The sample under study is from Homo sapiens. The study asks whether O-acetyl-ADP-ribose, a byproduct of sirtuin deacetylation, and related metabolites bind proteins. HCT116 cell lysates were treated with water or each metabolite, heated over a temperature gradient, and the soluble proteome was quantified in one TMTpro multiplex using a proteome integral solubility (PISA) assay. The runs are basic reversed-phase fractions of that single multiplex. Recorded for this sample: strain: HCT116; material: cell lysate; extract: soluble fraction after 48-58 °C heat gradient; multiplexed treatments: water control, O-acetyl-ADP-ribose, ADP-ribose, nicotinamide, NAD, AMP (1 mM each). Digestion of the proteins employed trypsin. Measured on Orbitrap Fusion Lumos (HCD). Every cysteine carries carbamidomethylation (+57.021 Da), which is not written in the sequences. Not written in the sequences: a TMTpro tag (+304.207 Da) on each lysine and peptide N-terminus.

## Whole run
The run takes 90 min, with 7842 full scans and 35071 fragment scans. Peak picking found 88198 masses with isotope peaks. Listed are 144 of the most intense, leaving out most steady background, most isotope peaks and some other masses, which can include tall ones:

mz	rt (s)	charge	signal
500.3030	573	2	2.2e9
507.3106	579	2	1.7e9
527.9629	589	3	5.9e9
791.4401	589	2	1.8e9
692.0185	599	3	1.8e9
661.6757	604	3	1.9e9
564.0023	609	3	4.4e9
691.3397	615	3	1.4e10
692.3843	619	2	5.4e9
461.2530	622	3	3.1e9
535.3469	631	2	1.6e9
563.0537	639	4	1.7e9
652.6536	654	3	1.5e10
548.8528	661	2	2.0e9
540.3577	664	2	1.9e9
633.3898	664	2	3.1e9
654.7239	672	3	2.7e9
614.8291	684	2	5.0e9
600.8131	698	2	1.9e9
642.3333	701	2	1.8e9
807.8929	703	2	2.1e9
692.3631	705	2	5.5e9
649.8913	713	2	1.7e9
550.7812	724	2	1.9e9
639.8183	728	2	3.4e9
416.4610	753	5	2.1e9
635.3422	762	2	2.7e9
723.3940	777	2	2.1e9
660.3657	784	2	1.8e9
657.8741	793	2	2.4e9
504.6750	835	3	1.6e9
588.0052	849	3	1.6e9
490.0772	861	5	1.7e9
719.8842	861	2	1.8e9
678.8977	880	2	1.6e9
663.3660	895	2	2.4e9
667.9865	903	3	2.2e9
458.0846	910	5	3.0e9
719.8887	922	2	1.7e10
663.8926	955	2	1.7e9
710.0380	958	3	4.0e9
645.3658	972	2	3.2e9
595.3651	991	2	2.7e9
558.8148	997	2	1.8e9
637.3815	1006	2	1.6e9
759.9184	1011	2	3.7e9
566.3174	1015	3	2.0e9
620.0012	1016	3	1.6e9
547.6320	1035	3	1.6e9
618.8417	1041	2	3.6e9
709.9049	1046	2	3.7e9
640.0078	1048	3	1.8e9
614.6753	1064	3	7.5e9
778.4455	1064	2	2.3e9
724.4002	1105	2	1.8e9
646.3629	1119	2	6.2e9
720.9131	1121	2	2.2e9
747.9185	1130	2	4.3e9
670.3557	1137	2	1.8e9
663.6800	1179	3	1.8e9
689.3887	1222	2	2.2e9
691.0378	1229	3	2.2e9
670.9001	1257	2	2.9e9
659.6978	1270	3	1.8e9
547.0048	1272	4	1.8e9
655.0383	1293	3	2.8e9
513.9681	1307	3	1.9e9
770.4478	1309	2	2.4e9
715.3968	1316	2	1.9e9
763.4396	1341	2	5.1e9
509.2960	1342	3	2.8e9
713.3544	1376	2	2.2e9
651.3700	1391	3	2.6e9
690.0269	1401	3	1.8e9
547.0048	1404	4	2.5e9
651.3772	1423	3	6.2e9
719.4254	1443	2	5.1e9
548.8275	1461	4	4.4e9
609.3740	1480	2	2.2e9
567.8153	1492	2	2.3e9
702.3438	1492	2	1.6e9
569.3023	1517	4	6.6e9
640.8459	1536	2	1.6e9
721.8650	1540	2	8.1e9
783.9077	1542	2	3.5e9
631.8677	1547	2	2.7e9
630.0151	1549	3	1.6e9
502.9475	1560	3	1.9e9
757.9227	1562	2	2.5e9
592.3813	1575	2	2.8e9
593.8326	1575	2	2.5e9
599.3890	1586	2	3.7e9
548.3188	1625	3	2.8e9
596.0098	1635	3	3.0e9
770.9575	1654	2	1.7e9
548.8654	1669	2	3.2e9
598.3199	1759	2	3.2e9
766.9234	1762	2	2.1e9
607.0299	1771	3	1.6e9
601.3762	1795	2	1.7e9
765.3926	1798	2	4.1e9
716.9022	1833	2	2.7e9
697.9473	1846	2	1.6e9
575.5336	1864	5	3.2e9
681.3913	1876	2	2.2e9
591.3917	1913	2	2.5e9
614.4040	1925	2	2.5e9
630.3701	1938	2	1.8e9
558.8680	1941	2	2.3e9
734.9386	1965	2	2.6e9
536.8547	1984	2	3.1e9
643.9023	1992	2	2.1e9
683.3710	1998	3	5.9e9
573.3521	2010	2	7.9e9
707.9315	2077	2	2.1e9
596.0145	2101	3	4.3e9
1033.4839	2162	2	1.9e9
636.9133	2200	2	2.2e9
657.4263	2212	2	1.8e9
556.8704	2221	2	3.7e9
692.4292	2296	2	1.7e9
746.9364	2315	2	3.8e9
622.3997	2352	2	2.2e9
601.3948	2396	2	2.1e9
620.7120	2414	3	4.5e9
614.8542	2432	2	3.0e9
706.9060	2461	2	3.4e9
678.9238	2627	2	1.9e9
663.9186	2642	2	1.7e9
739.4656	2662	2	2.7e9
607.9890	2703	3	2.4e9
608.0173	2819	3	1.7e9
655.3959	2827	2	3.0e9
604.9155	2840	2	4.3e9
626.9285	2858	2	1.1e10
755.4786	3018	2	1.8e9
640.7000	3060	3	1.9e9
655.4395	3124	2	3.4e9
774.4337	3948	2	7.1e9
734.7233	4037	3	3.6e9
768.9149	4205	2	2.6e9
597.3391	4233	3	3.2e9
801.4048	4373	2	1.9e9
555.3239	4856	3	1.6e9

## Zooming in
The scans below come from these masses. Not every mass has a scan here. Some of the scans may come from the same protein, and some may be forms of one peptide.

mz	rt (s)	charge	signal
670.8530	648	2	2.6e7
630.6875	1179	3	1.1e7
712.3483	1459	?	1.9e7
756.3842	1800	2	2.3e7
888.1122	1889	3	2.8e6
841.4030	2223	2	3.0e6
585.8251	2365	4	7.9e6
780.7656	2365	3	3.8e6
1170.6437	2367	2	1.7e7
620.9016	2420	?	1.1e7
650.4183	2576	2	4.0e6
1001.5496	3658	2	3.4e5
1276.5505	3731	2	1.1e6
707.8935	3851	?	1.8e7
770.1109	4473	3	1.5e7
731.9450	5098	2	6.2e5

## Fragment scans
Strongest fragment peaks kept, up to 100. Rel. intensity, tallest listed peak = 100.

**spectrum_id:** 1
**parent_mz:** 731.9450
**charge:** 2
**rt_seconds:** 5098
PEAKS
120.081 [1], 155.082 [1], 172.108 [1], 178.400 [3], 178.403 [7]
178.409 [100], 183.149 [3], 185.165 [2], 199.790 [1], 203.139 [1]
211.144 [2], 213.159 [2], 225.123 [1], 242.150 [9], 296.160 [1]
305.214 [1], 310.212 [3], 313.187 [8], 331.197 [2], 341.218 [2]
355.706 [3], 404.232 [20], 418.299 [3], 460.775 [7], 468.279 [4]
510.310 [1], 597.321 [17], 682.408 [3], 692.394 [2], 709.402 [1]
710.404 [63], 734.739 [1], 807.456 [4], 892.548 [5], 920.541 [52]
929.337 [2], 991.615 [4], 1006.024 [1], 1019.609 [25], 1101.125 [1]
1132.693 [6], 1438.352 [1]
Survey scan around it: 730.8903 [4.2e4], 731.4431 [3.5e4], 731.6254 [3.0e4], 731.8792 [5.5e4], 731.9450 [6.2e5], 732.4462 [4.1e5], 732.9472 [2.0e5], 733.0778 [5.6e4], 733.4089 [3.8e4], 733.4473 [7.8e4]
Candidates, best first:
- YELPLVIQAL, high, 99%
Protein: Sodium-coupled neutral amino acid symporter 2 (SLC38A2, Q96QD8)
Interpreted peaks: int LP-CO at 183.149, int LV-CO at 185.165, y2 at 203.139, int LP at 211.144, int LV at 213.159, int IQ at 242.150, cleaved tag at 305.214, int PLV at 310.212, y3-H2O at 313.187, y3 at 331.197, int VIQ at 341.218, b1 at 468.279, b2 at 597.321, a3 at 682.408, b3-H2O at 692.394, b3 at 710.404, b4 at 807.456, a5 at 892.548, b5 at 920.541, a6 at 991.615, b6 at 1019.609, b7 at 1132.693

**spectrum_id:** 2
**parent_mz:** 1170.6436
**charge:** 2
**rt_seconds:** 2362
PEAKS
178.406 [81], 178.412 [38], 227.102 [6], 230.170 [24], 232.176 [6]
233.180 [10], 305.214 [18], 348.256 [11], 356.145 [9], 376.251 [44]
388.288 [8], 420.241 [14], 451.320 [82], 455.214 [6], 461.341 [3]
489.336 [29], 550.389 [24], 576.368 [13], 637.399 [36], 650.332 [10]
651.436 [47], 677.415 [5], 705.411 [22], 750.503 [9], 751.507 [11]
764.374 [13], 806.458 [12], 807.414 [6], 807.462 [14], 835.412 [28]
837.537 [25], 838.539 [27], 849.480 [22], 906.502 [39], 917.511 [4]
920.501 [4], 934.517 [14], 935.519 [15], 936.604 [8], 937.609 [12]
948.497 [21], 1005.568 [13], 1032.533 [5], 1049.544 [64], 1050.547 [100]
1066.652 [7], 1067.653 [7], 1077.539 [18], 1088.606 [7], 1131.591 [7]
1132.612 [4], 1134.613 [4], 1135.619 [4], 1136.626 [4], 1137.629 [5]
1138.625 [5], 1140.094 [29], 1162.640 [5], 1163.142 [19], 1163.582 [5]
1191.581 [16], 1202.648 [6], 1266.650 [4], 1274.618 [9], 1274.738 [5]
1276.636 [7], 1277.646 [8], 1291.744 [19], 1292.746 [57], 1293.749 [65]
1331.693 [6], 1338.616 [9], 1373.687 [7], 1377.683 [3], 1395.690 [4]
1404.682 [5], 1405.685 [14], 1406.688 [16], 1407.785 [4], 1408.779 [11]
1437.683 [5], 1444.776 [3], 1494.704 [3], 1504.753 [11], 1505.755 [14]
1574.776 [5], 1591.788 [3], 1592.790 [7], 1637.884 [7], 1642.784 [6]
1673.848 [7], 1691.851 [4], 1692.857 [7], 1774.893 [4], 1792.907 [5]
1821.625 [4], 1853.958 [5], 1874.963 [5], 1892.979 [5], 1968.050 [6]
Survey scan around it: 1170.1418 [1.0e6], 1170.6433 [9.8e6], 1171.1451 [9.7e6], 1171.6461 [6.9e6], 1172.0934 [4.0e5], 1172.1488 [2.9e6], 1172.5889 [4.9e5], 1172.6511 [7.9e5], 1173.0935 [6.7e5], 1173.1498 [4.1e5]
Candidates, best first:
- ALSETQDPEEVSVTVK, high, 99%
Protein: Clathrin heavy chain 1 (CLTC, Q00610)
Interpreted peaks: cleaved tag at 305.214, a1 at 348.256, int PEE at 356.145, b1 at 376.251, y1 at 451.320, int PEEV at 455.214, a2 at 461.341, b2 at 489.336, y2 at 550.389, b3 at 576.368, y3 at 651.436, a4 at 677.415, b4 at 705.411, y4 at 750.503, b5 at 806.458, y5 at 837.537, b6 at 934.517, b6 M+1 at 935.519, y6 at 936.604, b7 at 1049.544, y9 at 1291.744, b10 at 1404.682

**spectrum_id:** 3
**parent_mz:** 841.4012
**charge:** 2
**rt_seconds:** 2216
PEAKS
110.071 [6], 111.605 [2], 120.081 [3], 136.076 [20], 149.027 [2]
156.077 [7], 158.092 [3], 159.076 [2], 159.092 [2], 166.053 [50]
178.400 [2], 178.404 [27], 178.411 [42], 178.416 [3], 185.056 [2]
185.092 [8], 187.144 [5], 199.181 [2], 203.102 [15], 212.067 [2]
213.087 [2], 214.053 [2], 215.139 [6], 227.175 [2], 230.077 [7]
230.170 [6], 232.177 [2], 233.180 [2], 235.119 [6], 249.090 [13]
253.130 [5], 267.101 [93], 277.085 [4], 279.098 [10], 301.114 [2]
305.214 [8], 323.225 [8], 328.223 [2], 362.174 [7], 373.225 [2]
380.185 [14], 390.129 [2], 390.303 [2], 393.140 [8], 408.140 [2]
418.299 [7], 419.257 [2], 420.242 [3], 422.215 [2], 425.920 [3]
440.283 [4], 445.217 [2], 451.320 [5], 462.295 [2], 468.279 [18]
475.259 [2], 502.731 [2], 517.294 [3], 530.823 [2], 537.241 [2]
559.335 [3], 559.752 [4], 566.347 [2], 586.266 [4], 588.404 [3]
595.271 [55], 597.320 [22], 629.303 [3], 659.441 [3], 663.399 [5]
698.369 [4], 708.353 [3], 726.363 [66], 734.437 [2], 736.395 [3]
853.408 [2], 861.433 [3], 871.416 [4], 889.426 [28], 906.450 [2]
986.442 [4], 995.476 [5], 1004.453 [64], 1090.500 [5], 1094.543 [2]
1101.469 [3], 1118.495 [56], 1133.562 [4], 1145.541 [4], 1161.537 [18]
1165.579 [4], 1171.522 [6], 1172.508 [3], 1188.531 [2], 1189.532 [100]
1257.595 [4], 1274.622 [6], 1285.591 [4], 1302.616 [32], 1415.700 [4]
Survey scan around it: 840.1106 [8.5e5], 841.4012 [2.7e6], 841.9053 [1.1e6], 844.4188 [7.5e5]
Candidates, best first:
- YEEYDNAIITM[Oxidation], high, 99%
Protein: Clathrin heavy chain 1 (CLTC, Q00610)
Interpreted peaks: Y immonium at 136.076, y1 at 166.053, int IT-CO at 187.144, int II-CO at 199.181, y2-CH4SO at 203.102, int IT at 215.139, int II at 227.175, int DN at 230.077, y2-H2O at 249.090, y2 at 267.101, int YD at 279.098, int DNA at 301.114, cleaved tag at 305.214, int IIT at 328.223, y3-H2O at 362.174, y3 at 380.185, int EYD-H2O at 390.129, int YDN at 393.140, int EYD at 408.140, a1 at 440.283, b1 at 468.279, y4-H2O at 475.259, b2 at 597.320, a3 at 698.369, b3-H2O at 708.353, b3 at 726.363, a4 at 861.433, b4-H2O at 871.416, b4 at 889.426, b5-H2O at 986.442, b5 at 1004.453, a6 at 1090.500, b6-NH3 at 1101.469, b6 at 1118.495, a7 at 1161.537, b7-H2O at 1171.522, b7-NH3 at 1172.508, b7 at 1189.532, a8 at 1274.622, b8-NH3 at 1285.591, b8 at 1302.616, b9 at 1415.700

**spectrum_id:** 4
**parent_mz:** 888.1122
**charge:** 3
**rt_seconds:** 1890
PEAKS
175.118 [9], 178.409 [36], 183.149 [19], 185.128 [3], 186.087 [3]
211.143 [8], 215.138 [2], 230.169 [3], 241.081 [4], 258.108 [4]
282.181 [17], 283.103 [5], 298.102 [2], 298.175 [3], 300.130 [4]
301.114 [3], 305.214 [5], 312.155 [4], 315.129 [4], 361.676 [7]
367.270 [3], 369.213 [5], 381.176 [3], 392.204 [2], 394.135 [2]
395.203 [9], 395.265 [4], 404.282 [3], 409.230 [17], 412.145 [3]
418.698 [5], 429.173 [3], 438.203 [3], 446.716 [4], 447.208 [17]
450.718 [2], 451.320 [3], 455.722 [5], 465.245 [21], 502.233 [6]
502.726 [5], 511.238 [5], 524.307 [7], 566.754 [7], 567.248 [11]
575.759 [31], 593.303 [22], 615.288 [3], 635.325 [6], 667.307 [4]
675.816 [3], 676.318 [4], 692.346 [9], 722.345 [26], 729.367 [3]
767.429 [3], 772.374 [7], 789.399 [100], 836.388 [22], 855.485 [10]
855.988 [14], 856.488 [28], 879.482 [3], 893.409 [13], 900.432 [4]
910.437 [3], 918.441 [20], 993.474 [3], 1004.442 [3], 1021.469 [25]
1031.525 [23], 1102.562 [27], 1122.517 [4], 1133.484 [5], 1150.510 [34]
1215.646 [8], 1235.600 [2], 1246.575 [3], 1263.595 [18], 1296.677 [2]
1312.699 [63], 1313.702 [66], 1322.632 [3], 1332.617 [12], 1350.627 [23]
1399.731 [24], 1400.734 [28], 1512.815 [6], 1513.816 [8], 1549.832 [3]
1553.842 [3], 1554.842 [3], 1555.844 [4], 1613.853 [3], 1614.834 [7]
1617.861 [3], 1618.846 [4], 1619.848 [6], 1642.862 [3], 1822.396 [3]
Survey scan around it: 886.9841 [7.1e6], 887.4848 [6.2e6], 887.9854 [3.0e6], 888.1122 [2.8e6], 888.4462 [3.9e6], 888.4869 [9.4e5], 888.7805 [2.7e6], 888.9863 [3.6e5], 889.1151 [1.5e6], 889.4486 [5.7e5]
Candidates, best first:
- CQENGQELSPIALEPGPEPHR, high, 99%
Protein: Isoform 2 of Ubiquitin carboxyl-terminal hydrolase 19 (USP19, O94966-2)
Interpreted peaks: y1 at 175.118, int PI-CO at 183.149, int IA at 185.128, int GQ at 186.087, int PI at 211.143, int QE at 258.108, int PIA at 282.181, int ENG-H2O at 283.103, int LSP at 298.175, int NGQ at 300.130, int ENG at 301.114, cleaved tag at 305.214, int GQE at 315.129, int SPIA at 369.213, int EPGP at 381.176, y3-NH3 at 392.204, y7(2+) at 395.203, int PIAL at 395.265, y3 at 409.230, int QENG at 429.173, y8-H2O(2+) at 450.718, b1 at 465.245, int PIALE at 524.307, b2 at 593.303, int PGPEPH at 615.288, y5 at 635.325, y6 at 692.346, b3 at 722.345, y7-NH3 at 772.374, y7 at 789.399, b4 at 836.388, b5 at 893.409, y8-H2O at 900.432, y8 at 918.441, a6 at 993.474, b6-NH3 at 1004.442, b6 at 1021.469, y9 at 1031.525, y10 at 1102.562, a7 at 1122.517, b7-NH3 at 1133.484, b7 at 1150.510, y11 at 1215.646, b20-H2O(2+) at 1235.600, b8-NH3 at 1246.575, b8 at 1263.595, y12 at 1312.699, y12 M+1 at 1313.702, a9 at 1322.632, b9-H2O at 1332.617, b9 at 1350.627, y13 at 1399.731, y13 M+1 at 1400.734, y14 at 1512.815, y14 M+1 at 1513.816

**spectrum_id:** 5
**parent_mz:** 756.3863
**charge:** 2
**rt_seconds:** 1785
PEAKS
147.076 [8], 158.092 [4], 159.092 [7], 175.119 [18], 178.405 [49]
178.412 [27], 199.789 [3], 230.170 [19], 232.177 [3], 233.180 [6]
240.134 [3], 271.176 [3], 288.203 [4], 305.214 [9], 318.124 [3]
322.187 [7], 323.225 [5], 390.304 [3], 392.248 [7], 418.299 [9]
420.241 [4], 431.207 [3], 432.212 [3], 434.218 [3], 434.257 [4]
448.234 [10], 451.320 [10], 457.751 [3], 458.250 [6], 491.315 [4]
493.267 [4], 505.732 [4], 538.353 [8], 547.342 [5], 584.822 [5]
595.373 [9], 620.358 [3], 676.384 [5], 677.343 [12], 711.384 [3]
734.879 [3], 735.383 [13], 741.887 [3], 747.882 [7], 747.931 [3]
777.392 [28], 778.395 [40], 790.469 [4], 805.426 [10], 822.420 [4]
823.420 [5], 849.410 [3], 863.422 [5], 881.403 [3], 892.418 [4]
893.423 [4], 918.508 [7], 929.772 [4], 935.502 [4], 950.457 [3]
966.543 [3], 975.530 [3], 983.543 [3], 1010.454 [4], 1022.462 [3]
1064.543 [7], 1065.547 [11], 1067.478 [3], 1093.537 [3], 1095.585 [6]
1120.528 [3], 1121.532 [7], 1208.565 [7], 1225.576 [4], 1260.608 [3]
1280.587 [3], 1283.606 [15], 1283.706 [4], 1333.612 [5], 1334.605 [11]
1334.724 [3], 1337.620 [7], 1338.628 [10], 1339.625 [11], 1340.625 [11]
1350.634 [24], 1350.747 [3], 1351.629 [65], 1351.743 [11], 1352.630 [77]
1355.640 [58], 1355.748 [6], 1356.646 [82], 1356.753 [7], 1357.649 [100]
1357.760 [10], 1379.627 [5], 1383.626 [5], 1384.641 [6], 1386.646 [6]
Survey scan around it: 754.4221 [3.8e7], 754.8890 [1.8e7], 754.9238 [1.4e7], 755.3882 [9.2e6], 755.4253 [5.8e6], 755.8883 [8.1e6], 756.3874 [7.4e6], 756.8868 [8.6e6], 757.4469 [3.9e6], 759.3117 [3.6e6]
Candidates, best first:
- SVEDSLECLR, fairly high, 90%
Protein: Clathrin heavy chain 1 (CLTC, Q00610)
Interpreted peaks: y1-NH3 at 158.092, y1 at 175.119, y2-NH3 at 271.176, y2 at 288.203, cleaved tag at 305.214, b1 at 392.248, y3-NH3 at 431.207, y3 at 448.234, b2 at 491.315, b3 at 620.358, b4 at 735.383, y6 at 777.392, b5 at 822.420, y7 at 892.418, y7 M+1 at 893.423, b6 at 935.502, b7 at 1064.543, y9 at 1120.528

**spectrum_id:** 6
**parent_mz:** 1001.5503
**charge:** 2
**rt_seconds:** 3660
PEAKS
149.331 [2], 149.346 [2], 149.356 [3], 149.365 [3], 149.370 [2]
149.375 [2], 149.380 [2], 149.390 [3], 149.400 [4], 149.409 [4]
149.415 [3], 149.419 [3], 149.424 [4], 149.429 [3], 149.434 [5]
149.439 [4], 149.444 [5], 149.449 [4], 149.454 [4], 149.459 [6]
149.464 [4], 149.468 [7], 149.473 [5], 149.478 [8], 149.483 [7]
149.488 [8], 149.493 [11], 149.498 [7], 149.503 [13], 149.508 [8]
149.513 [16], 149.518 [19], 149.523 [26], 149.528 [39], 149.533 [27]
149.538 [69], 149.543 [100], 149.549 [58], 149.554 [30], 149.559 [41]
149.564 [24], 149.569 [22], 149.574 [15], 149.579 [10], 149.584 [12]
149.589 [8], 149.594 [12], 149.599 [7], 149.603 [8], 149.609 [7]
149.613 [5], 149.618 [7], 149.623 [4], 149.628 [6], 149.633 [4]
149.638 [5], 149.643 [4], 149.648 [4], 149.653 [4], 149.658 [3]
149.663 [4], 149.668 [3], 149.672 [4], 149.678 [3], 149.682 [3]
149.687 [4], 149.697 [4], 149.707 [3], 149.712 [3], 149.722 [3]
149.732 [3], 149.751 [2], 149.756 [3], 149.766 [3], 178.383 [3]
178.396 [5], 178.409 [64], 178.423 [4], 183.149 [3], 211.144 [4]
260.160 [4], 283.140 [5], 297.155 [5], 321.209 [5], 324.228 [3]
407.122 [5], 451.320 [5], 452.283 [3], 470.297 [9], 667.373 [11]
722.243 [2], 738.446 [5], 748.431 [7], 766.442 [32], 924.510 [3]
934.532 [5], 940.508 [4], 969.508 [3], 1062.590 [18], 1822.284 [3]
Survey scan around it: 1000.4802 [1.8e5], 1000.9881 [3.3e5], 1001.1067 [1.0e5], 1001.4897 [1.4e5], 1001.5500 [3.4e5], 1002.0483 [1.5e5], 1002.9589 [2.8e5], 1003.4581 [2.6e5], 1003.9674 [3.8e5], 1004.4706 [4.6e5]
Candidates, best first:
- FQSVPAQPGQTSPLLQ, low, 45%
Protein: Clathrin heavy chain 1 (CLTC, Q00610), if the peptide is right
Interpreted peaks: y2 at 260.160, b1 at 452.283, y4 at 470.297, b3 at 667.373, a4 at 738.446, b4-H2O at 748.431, b4 at 766.442, b6 at 934.532, y9 at 940.508, b7 at 1062.590

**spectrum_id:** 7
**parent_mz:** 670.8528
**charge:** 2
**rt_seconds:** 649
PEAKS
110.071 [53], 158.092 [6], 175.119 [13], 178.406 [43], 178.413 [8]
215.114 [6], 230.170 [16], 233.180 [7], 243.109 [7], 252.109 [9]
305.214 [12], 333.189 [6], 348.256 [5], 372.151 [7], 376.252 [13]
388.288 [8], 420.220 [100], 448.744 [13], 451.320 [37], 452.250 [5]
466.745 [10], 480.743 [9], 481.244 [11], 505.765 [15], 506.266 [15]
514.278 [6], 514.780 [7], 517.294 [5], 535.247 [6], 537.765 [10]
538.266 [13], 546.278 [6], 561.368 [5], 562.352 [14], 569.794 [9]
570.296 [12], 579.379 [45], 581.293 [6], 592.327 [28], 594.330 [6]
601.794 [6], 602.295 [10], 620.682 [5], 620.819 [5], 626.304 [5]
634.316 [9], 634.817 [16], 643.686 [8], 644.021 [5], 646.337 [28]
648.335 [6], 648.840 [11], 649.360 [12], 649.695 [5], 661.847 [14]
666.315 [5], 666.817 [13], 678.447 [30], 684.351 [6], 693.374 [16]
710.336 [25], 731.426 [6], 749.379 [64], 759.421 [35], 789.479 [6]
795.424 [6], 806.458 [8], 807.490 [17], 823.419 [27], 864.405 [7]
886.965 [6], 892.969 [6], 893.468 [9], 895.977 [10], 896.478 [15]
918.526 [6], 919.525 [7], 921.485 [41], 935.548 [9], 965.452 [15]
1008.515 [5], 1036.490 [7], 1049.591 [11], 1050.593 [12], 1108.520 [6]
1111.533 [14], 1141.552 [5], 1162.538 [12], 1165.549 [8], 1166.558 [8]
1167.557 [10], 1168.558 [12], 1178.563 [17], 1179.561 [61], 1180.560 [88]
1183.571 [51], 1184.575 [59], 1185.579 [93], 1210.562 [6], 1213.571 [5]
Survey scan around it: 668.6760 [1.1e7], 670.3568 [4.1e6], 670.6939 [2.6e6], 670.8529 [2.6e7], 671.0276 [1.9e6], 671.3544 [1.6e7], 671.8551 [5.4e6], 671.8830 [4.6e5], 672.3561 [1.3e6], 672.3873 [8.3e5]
Candidates, best first:
- ATDTLDSTGR, high, 99%
Protein: Pseudouridylate synthase TRUB1 (TRUB1, Q8WWH5)
Interpreted peaks: y1-NH3 at 158.092, y1 at 175.119, y2-NH3 at 215.114, cleaved tag at 305.214, y3 at 333.189, a1 at 348.256, b1 at 376.252, y4 at 420.220, y5 at 535.247, b3 at 592.327, y6 at 648.335, precursor-H2O(2+) at 661.847, b4 at 693.374, y7 at 749.379, b5 at 806.458, y8 at 864.405, b6 at 921.485, y9 at 965.452, b7 at 1008.515

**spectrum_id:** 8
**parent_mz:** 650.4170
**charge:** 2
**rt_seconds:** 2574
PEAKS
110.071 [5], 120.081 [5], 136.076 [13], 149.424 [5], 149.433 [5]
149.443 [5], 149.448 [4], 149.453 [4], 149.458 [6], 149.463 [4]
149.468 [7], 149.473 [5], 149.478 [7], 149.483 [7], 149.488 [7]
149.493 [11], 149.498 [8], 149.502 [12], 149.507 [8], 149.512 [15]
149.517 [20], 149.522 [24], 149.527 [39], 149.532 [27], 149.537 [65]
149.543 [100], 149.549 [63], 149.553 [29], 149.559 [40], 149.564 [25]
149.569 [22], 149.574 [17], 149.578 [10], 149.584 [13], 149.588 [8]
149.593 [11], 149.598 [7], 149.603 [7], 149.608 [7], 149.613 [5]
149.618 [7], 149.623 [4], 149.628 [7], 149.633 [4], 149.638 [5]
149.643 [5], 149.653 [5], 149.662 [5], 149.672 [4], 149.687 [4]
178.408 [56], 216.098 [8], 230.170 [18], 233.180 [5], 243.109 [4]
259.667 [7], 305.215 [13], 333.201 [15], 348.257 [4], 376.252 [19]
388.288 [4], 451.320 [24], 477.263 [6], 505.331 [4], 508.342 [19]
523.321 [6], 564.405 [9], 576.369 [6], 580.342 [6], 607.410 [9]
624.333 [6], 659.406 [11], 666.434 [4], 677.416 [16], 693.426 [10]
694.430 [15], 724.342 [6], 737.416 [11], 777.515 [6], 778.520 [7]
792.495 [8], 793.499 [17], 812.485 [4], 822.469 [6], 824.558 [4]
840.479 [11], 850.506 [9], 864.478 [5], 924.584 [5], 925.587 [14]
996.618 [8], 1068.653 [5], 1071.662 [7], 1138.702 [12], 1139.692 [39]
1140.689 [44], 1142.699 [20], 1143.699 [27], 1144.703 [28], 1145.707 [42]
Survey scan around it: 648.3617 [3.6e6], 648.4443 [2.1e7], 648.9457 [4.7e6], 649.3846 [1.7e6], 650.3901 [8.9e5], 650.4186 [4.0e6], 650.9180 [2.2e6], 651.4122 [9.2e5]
Candidates, best first:
- AFGLVGK, fairly high, 90%
Protein: Sodium-coupled neutral amino acid symporter 2 (SLC38A2, Q96QD8)
Interpreted peaks: F immonium at 120.081, cleaved tag at 305.215, a1 at 348.257, b1 at 376.252, y1 at 451.320, y2 at 508.342, b2 at 523.321, b3 at 580.342, y3 at 607.410, b4 at 693.426, y5 at 777.515, b5 at 792.495, y6 at 924.584

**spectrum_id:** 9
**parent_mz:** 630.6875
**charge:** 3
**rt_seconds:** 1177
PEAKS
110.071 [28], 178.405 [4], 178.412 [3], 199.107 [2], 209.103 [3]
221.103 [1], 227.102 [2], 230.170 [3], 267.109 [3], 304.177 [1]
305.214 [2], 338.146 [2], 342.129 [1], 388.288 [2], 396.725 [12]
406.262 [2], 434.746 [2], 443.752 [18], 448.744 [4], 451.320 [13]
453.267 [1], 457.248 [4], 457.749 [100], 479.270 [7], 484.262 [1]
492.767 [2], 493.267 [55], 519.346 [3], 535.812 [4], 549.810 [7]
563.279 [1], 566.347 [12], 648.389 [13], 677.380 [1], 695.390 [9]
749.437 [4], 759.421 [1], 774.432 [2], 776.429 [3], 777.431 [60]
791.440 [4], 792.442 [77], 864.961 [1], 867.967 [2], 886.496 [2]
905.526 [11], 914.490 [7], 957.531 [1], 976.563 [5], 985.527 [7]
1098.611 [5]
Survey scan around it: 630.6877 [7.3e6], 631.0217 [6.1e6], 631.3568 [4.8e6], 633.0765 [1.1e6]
Candidates, best first:
- TLEEHALPEDK, high, 99%
Protein: Pseudouridylate synthase TRUB1 (TRUB1, Q8WWH5)
Interpreted peaks: H immonium at 110.071, int PE-CO at 199.107, int HA at 209.103, int PE at 227.102, int EH at 267.109, cleaved tag at 305.214, int EHA at 338.146, int PED at 342.129, y4(2+) at 396.725, b1 at 406.262, b5-H2O(2+) at 448.744, y1 at 451.320, y5(2+) at 453.267, b5(2+) at 457.749, b6-H2O(2+) at 484.262, b6(2+) at 493.267, b2 at 519.346, b7(2+) at 549.810, y2 at 566.347, b3 at 648.389, y3-H2O at 677.380, y3 at 695.390, a4 at 749.437, b4-H2O at 759.421, y4-H2O at 774.432, b4 at 777.431, y4 at 792.442, a5 at 886.496, y5 at 905.526, b5 at 914.490, a6 at 957.531, y6 at 976.563, b6 at 985.527, b7 at 1098.611

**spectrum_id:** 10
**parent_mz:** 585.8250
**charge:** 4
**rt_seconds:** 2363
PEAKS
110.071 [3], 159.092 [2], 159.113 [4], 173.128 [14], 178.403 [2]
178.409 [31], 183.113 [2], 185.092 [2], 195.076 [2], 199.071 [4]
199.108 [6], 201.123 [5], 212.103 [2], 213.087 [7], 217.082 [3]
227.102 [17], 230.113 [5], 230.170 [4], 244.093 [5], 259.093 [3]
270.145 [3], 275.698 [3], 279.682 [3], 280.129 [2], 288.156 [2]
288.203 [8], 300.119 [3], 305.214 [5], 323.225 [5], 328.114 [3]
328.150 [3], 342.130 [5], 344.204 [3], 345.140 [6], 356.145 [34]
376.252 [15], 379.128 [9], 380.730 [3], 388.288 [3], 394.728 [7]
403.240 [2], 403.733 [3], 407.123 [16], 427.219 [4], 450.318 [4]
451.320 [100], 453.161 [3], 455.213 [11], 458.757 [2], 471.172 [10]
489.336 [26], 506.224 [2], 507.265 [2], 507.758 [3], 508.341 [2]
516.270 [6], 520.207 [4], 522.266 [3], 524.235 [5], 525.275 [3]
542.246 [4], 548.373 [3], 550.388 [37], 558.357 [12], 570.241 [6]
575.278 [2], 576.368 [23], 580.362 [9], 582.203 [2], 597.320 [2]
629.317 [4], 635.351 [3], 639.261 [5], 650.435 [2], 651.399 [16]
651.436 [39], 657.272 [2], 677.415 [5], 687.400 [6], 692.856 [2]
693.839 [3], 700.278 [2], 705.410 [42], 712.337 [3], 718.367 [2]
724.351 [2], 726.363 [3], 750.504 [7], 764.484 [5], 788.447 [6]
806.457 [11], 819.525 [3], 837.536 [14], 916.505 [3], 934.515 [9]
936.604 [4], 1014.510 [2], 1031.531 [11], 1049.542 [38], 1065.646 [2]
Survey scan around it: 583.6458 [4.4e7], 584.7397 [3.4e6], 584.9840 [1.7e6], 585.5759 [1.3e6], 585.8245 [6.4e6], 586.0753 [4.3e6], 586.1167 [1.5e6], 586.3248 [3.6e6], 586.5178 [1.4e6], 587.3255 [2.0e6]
The same neutral mass as scan 2, at another charge and at about the same time. The peaks in common include that scan's b6, b7, y1, y2, y3, y4, y5 and y6.
Candidates, best first:
- ALSETQDPEEVSVTVK, high, 99%
Protein: Clathrin heavy chain 1 (CLTC, Q00610)
Interpreted peaks: int LS-CO at 173.128, int LS-H2O at 183.113, int DP-CO at 185.092, int SE-H2O at 199.071, int PE-CO at 199.108, int LS at 201.123, int TQ-H2O at 212.103, int DP at 213.087, int SE at 217.082, int PE at 227.102, int TQ at 230.113, int QD at 244.093, int EE at 259.093, int SVT-H2O at 270.145, y2(2+) at 275.698, int SVT at 288.156, cleaved tag at 305.214, int DPE at 342.130, int TQD at 345.140, int PEE at 356.145, b1 at 376.252, y1 at 451.320, int PEEV at 455.213, int DPEE at 471.172, b2 at 489.336, int PEEVS at 542.246, a3 at 548.373, y2 at 550.388, b3-H2O at 558.357, b3 at 576.368, y3 at 651.436, a4 at 677.415, b4-H2O at 687.400, b4 at 705.410, y4 at 750.504, b5-H2O at 788.447, b5 at 806.457, y5-H2O at 819.525, y5 at 837.536, b6-H2O at 916.505, b6 at 934.515, y6 at 936.604, b7-H2O at 1031.531, b7 at 1049.542, y7 at 1065.646

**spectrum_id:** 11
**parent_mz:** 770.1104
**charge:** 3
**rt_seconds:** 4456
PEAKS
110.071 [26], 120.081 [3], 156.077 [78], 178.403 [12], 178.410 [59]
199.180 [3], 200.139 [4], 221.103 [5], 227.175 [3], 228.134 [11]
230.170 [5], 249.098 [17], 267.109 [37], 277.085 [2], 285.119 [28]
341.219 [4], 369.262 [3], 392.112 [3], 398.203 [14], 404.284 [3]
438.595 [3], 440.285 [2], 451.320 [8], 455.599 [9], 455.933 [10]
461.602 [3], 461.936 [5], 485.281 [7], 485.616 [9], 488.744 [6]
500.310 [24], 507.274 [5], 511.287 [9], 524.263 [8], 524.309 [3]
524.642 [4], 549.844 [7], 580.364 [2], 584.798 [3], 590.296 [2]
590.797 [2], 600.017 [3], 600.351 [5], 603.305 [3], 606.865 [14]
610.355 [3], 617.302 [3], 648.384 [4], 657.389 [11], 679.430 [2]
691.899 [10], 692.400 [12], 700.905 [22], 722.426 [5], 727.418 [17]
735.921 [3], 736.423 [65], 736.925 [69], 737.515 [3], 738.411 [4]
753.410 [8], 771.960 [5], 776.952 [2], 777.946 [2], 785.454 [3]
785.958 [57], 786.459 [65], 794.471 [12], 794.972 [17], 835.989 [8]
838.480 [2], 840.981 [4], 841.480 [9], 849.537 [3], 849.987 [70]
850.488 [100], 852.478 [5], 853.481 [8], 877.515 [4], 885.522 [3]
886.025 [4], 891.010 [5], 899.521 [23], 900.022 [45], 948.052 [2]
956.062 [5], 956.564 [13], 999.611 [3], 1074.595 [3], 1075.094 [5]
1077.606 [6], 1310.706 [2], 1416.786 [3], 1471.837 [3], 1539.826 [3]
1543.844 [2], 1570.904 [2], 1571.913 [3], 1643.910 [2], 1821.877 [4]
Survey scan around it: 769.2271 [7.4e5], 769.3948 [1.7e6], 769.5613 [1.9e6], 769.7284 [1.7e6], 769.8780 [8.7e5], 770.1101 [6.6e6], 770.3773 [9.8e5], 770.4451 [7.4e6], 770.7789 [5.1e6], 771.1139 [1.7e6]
Candidates, best first:
- KFDVNTSAVQVLIEH, high, 99%
Protein: Clathrin heavy chain 1 (CLTC, Q00610)
Interpreted peaks: H immonium at 110.071, F immonium at 120.081, y1 at 156.077, int LI-CO at 199.180, int VQ-CO at 200.139, int LI at 227.175, int VQ at 228.134, y2-H2O at 267.109, y2 at 285.119, int QVL at 341.219, b1(2+) at 369.262, y3 at 398.203, int VQVL at 440.285, b3(2+) at 500.310, y4 at 511.287, b4(2+) at 549.844, b5(2+) at 606.865, y5 at 610.355, b6-H2O(2+) at 648.384, b6(2+) at 657.389, b7-H2O(2+) at 691.899, b7-H2O(2+) M+1 at 692.400, b7(2+) at 700.905, b8-H2O(2+) at 727.418, b8(2+) at 736.423, b8(2+) M+1 at 736.925, b1 at 737.515, y6 at 738.411, b9-H2O(2+) at 776.952, b9(2+) at 785.958, b9(2+) M+1 at 786.459, b10-H2O(2+) at 840.981, b10-NH3(2+) at 841.480, b10(2+) at 849.987, b10(2+) M+1 at 850.488, b11-NH3(2+) at 891.010, b11(2+) at 899.521, b11(2+) M+1 at 900.022, b12(2+) at 956.062, b3 at 999.611, b8 at 1471.837, b9 at 1570.904, b9 M+1 at 1571.913

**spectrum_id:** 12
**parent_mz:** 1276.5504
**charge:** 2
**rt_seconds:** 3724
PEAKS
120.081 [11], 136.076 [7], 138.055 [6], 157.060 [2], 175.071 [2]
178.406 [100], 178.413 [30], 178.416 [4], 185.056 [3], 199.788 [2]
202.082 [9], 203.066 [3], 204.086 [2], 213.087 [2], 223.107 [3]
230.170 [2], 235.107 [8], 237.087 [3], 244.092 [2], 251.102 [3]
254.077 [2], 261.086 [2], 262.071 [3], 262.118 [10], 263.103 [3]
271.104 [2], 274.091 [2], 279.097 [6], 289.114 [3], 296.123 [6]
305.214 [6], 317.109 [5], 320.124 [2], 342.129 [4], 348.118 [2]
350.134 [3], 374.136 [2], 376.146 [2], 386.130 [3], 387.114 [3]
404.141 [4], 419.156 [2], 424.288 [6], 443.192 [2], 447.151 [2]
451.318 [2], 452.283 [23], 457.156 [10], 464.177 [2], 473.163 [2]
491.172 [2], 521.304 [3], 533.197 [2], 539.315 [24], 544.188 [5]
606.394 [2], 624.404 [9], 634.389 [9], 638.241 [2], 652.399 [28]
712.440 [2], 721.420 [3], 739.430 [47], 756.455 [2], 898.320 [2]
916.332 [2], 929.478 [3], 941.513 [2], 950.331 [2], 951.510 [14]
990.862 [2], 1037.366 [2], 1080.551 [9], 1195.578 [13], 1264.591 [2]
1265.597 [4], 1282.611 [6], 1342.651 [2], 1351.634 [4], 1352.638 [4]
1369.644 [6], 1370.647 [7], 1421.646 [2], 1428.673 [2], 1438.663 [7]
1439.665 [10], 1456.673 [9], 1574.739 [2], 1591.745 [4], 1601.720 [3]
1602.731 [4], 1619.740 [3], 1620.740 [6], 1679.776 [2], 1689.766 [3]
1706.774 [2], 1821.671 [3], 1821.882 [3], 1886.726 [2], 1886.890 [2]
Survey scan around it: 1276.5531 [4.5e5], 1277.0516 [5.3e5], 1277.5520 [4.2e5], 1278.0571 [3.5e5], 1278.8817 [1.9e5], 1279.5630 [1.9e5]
Candidates, best first:
- FSISPDEDSSSYSSNSDFNY, high, 99%
Protein: Sodium-coupled neutral amino acid symporter 2 (SLC38A2, Q96QD8)
Interpreted peaks: F immonium at 120.081, Y immonium at 136.076, int SS-H2O at 157.060, int SS at 175.071, int DS-H2O at 185.056, int SN at 202.082, int DS at 203.066, int PD at 213.087, int SY-CO at 223.107, int DF-CO at 235.107, int SY at 251.102, int FN at 262.118, int DF at 263.103, int SSN-H2O at 271.104, y2-NH3 at 279.097, int SSN at 289.114, y2 at 296.123, cleaved tag at 305.214, int NSD at 317.109, int PDE at 342.129, int SDF at 350.134, int SSNS at 376.146, int SNSD at 404.141, a1 at 424.288, y3 at 443.192, b1 at 452.283, int PDED at 457.156, int NSDF at 464.177, b2-H2O at 521.304, b2 at 539.315, int PDEDS at 544.188, a3 at 624.404, b3-H2O at 634.389, b3 at 652.399, b4-H2O at 721.420, b4 at 739.430, y8-NH3 at 916.332, b6 at 951.510, b7 at 1080.551, b8 at 1195.578, b9-H2O at 1264.591, b9 at 1282.611, b10-H2O at 1351.634, b10-H2O M+1 at 1352.638, b10 at 1369.644, b10 M+1 at 1370.647, a11 at 1428.673, b11-H2O at 1438.663, b11-H2O M+1 at 1439.665, b11 at 1456.673, a12 at 1591.745, b12-H2O at 1601.720, b12-H2O M+1 at 1602.731, b12 at 1619.740, b12 M+1 at 1620.740, b13 at 1706.774

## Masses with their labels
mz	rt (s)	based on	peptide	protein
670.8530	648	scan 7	ATDTLDSTGR	TRUB1
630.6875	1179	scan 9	TLEEHALPEDK	TRUB1
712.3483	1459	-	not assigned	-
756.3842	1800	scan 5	SVEDSLECLR	CLTC
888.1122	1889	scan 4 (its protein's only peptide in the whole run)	CQENGQELSPIALEPGPEPHR	USP19 (rests on one peptide)
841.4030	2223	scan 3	YEEYDNAIITM[Oxidation]	CLTC
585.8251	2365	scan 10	ALSETQDPEEVSVTVK	CLTC
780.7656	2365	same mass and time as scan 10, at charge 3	ALSETQDPEEVSVTVK	CLTC
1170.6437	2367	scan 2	ALSETQDPEEVSVTVK	CLTC
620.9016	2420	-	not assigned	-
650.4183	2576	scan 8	AFGLVGK	SLC38A2
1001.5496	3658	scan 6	FQSVPAQPGQTSPLLQ (only a guess)	CLTC, if the peptide is right
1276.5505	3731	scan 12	FSISPDEDSSSYSSNSDFNY	SLC38A2
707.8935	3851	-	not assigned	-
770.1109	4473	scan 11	KFDVNTSAVQVLIEH	CLTC
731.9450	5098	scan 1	YELPLVIQAL	SLC38A2

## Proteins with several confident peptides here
- Scans 1, 8 and 12: 3 peptides of Sodium-coupled neutral amino acid symporter 2 (SLC38A2, Q96QD8). These scans cover residues 9-28, 141-147 and 171-180 of its 506 residues.
- Scans 2, 3, 5, 10 and 11: 4 peptides of Clathrin heavy chain 1 (CLTC, Q00610). These scans cover residues 659-668, 978-993, 1074-1088 and 1368-1378 of its 1675 residues. Scan 6 may belong here too.
- Scans 7 and 9: 2 peptides of Pseudouridylate synthase TRUB1 (TRUB1, Q8WWH5). These scans cover residues 158-167 and 284-294 of its 349 residues.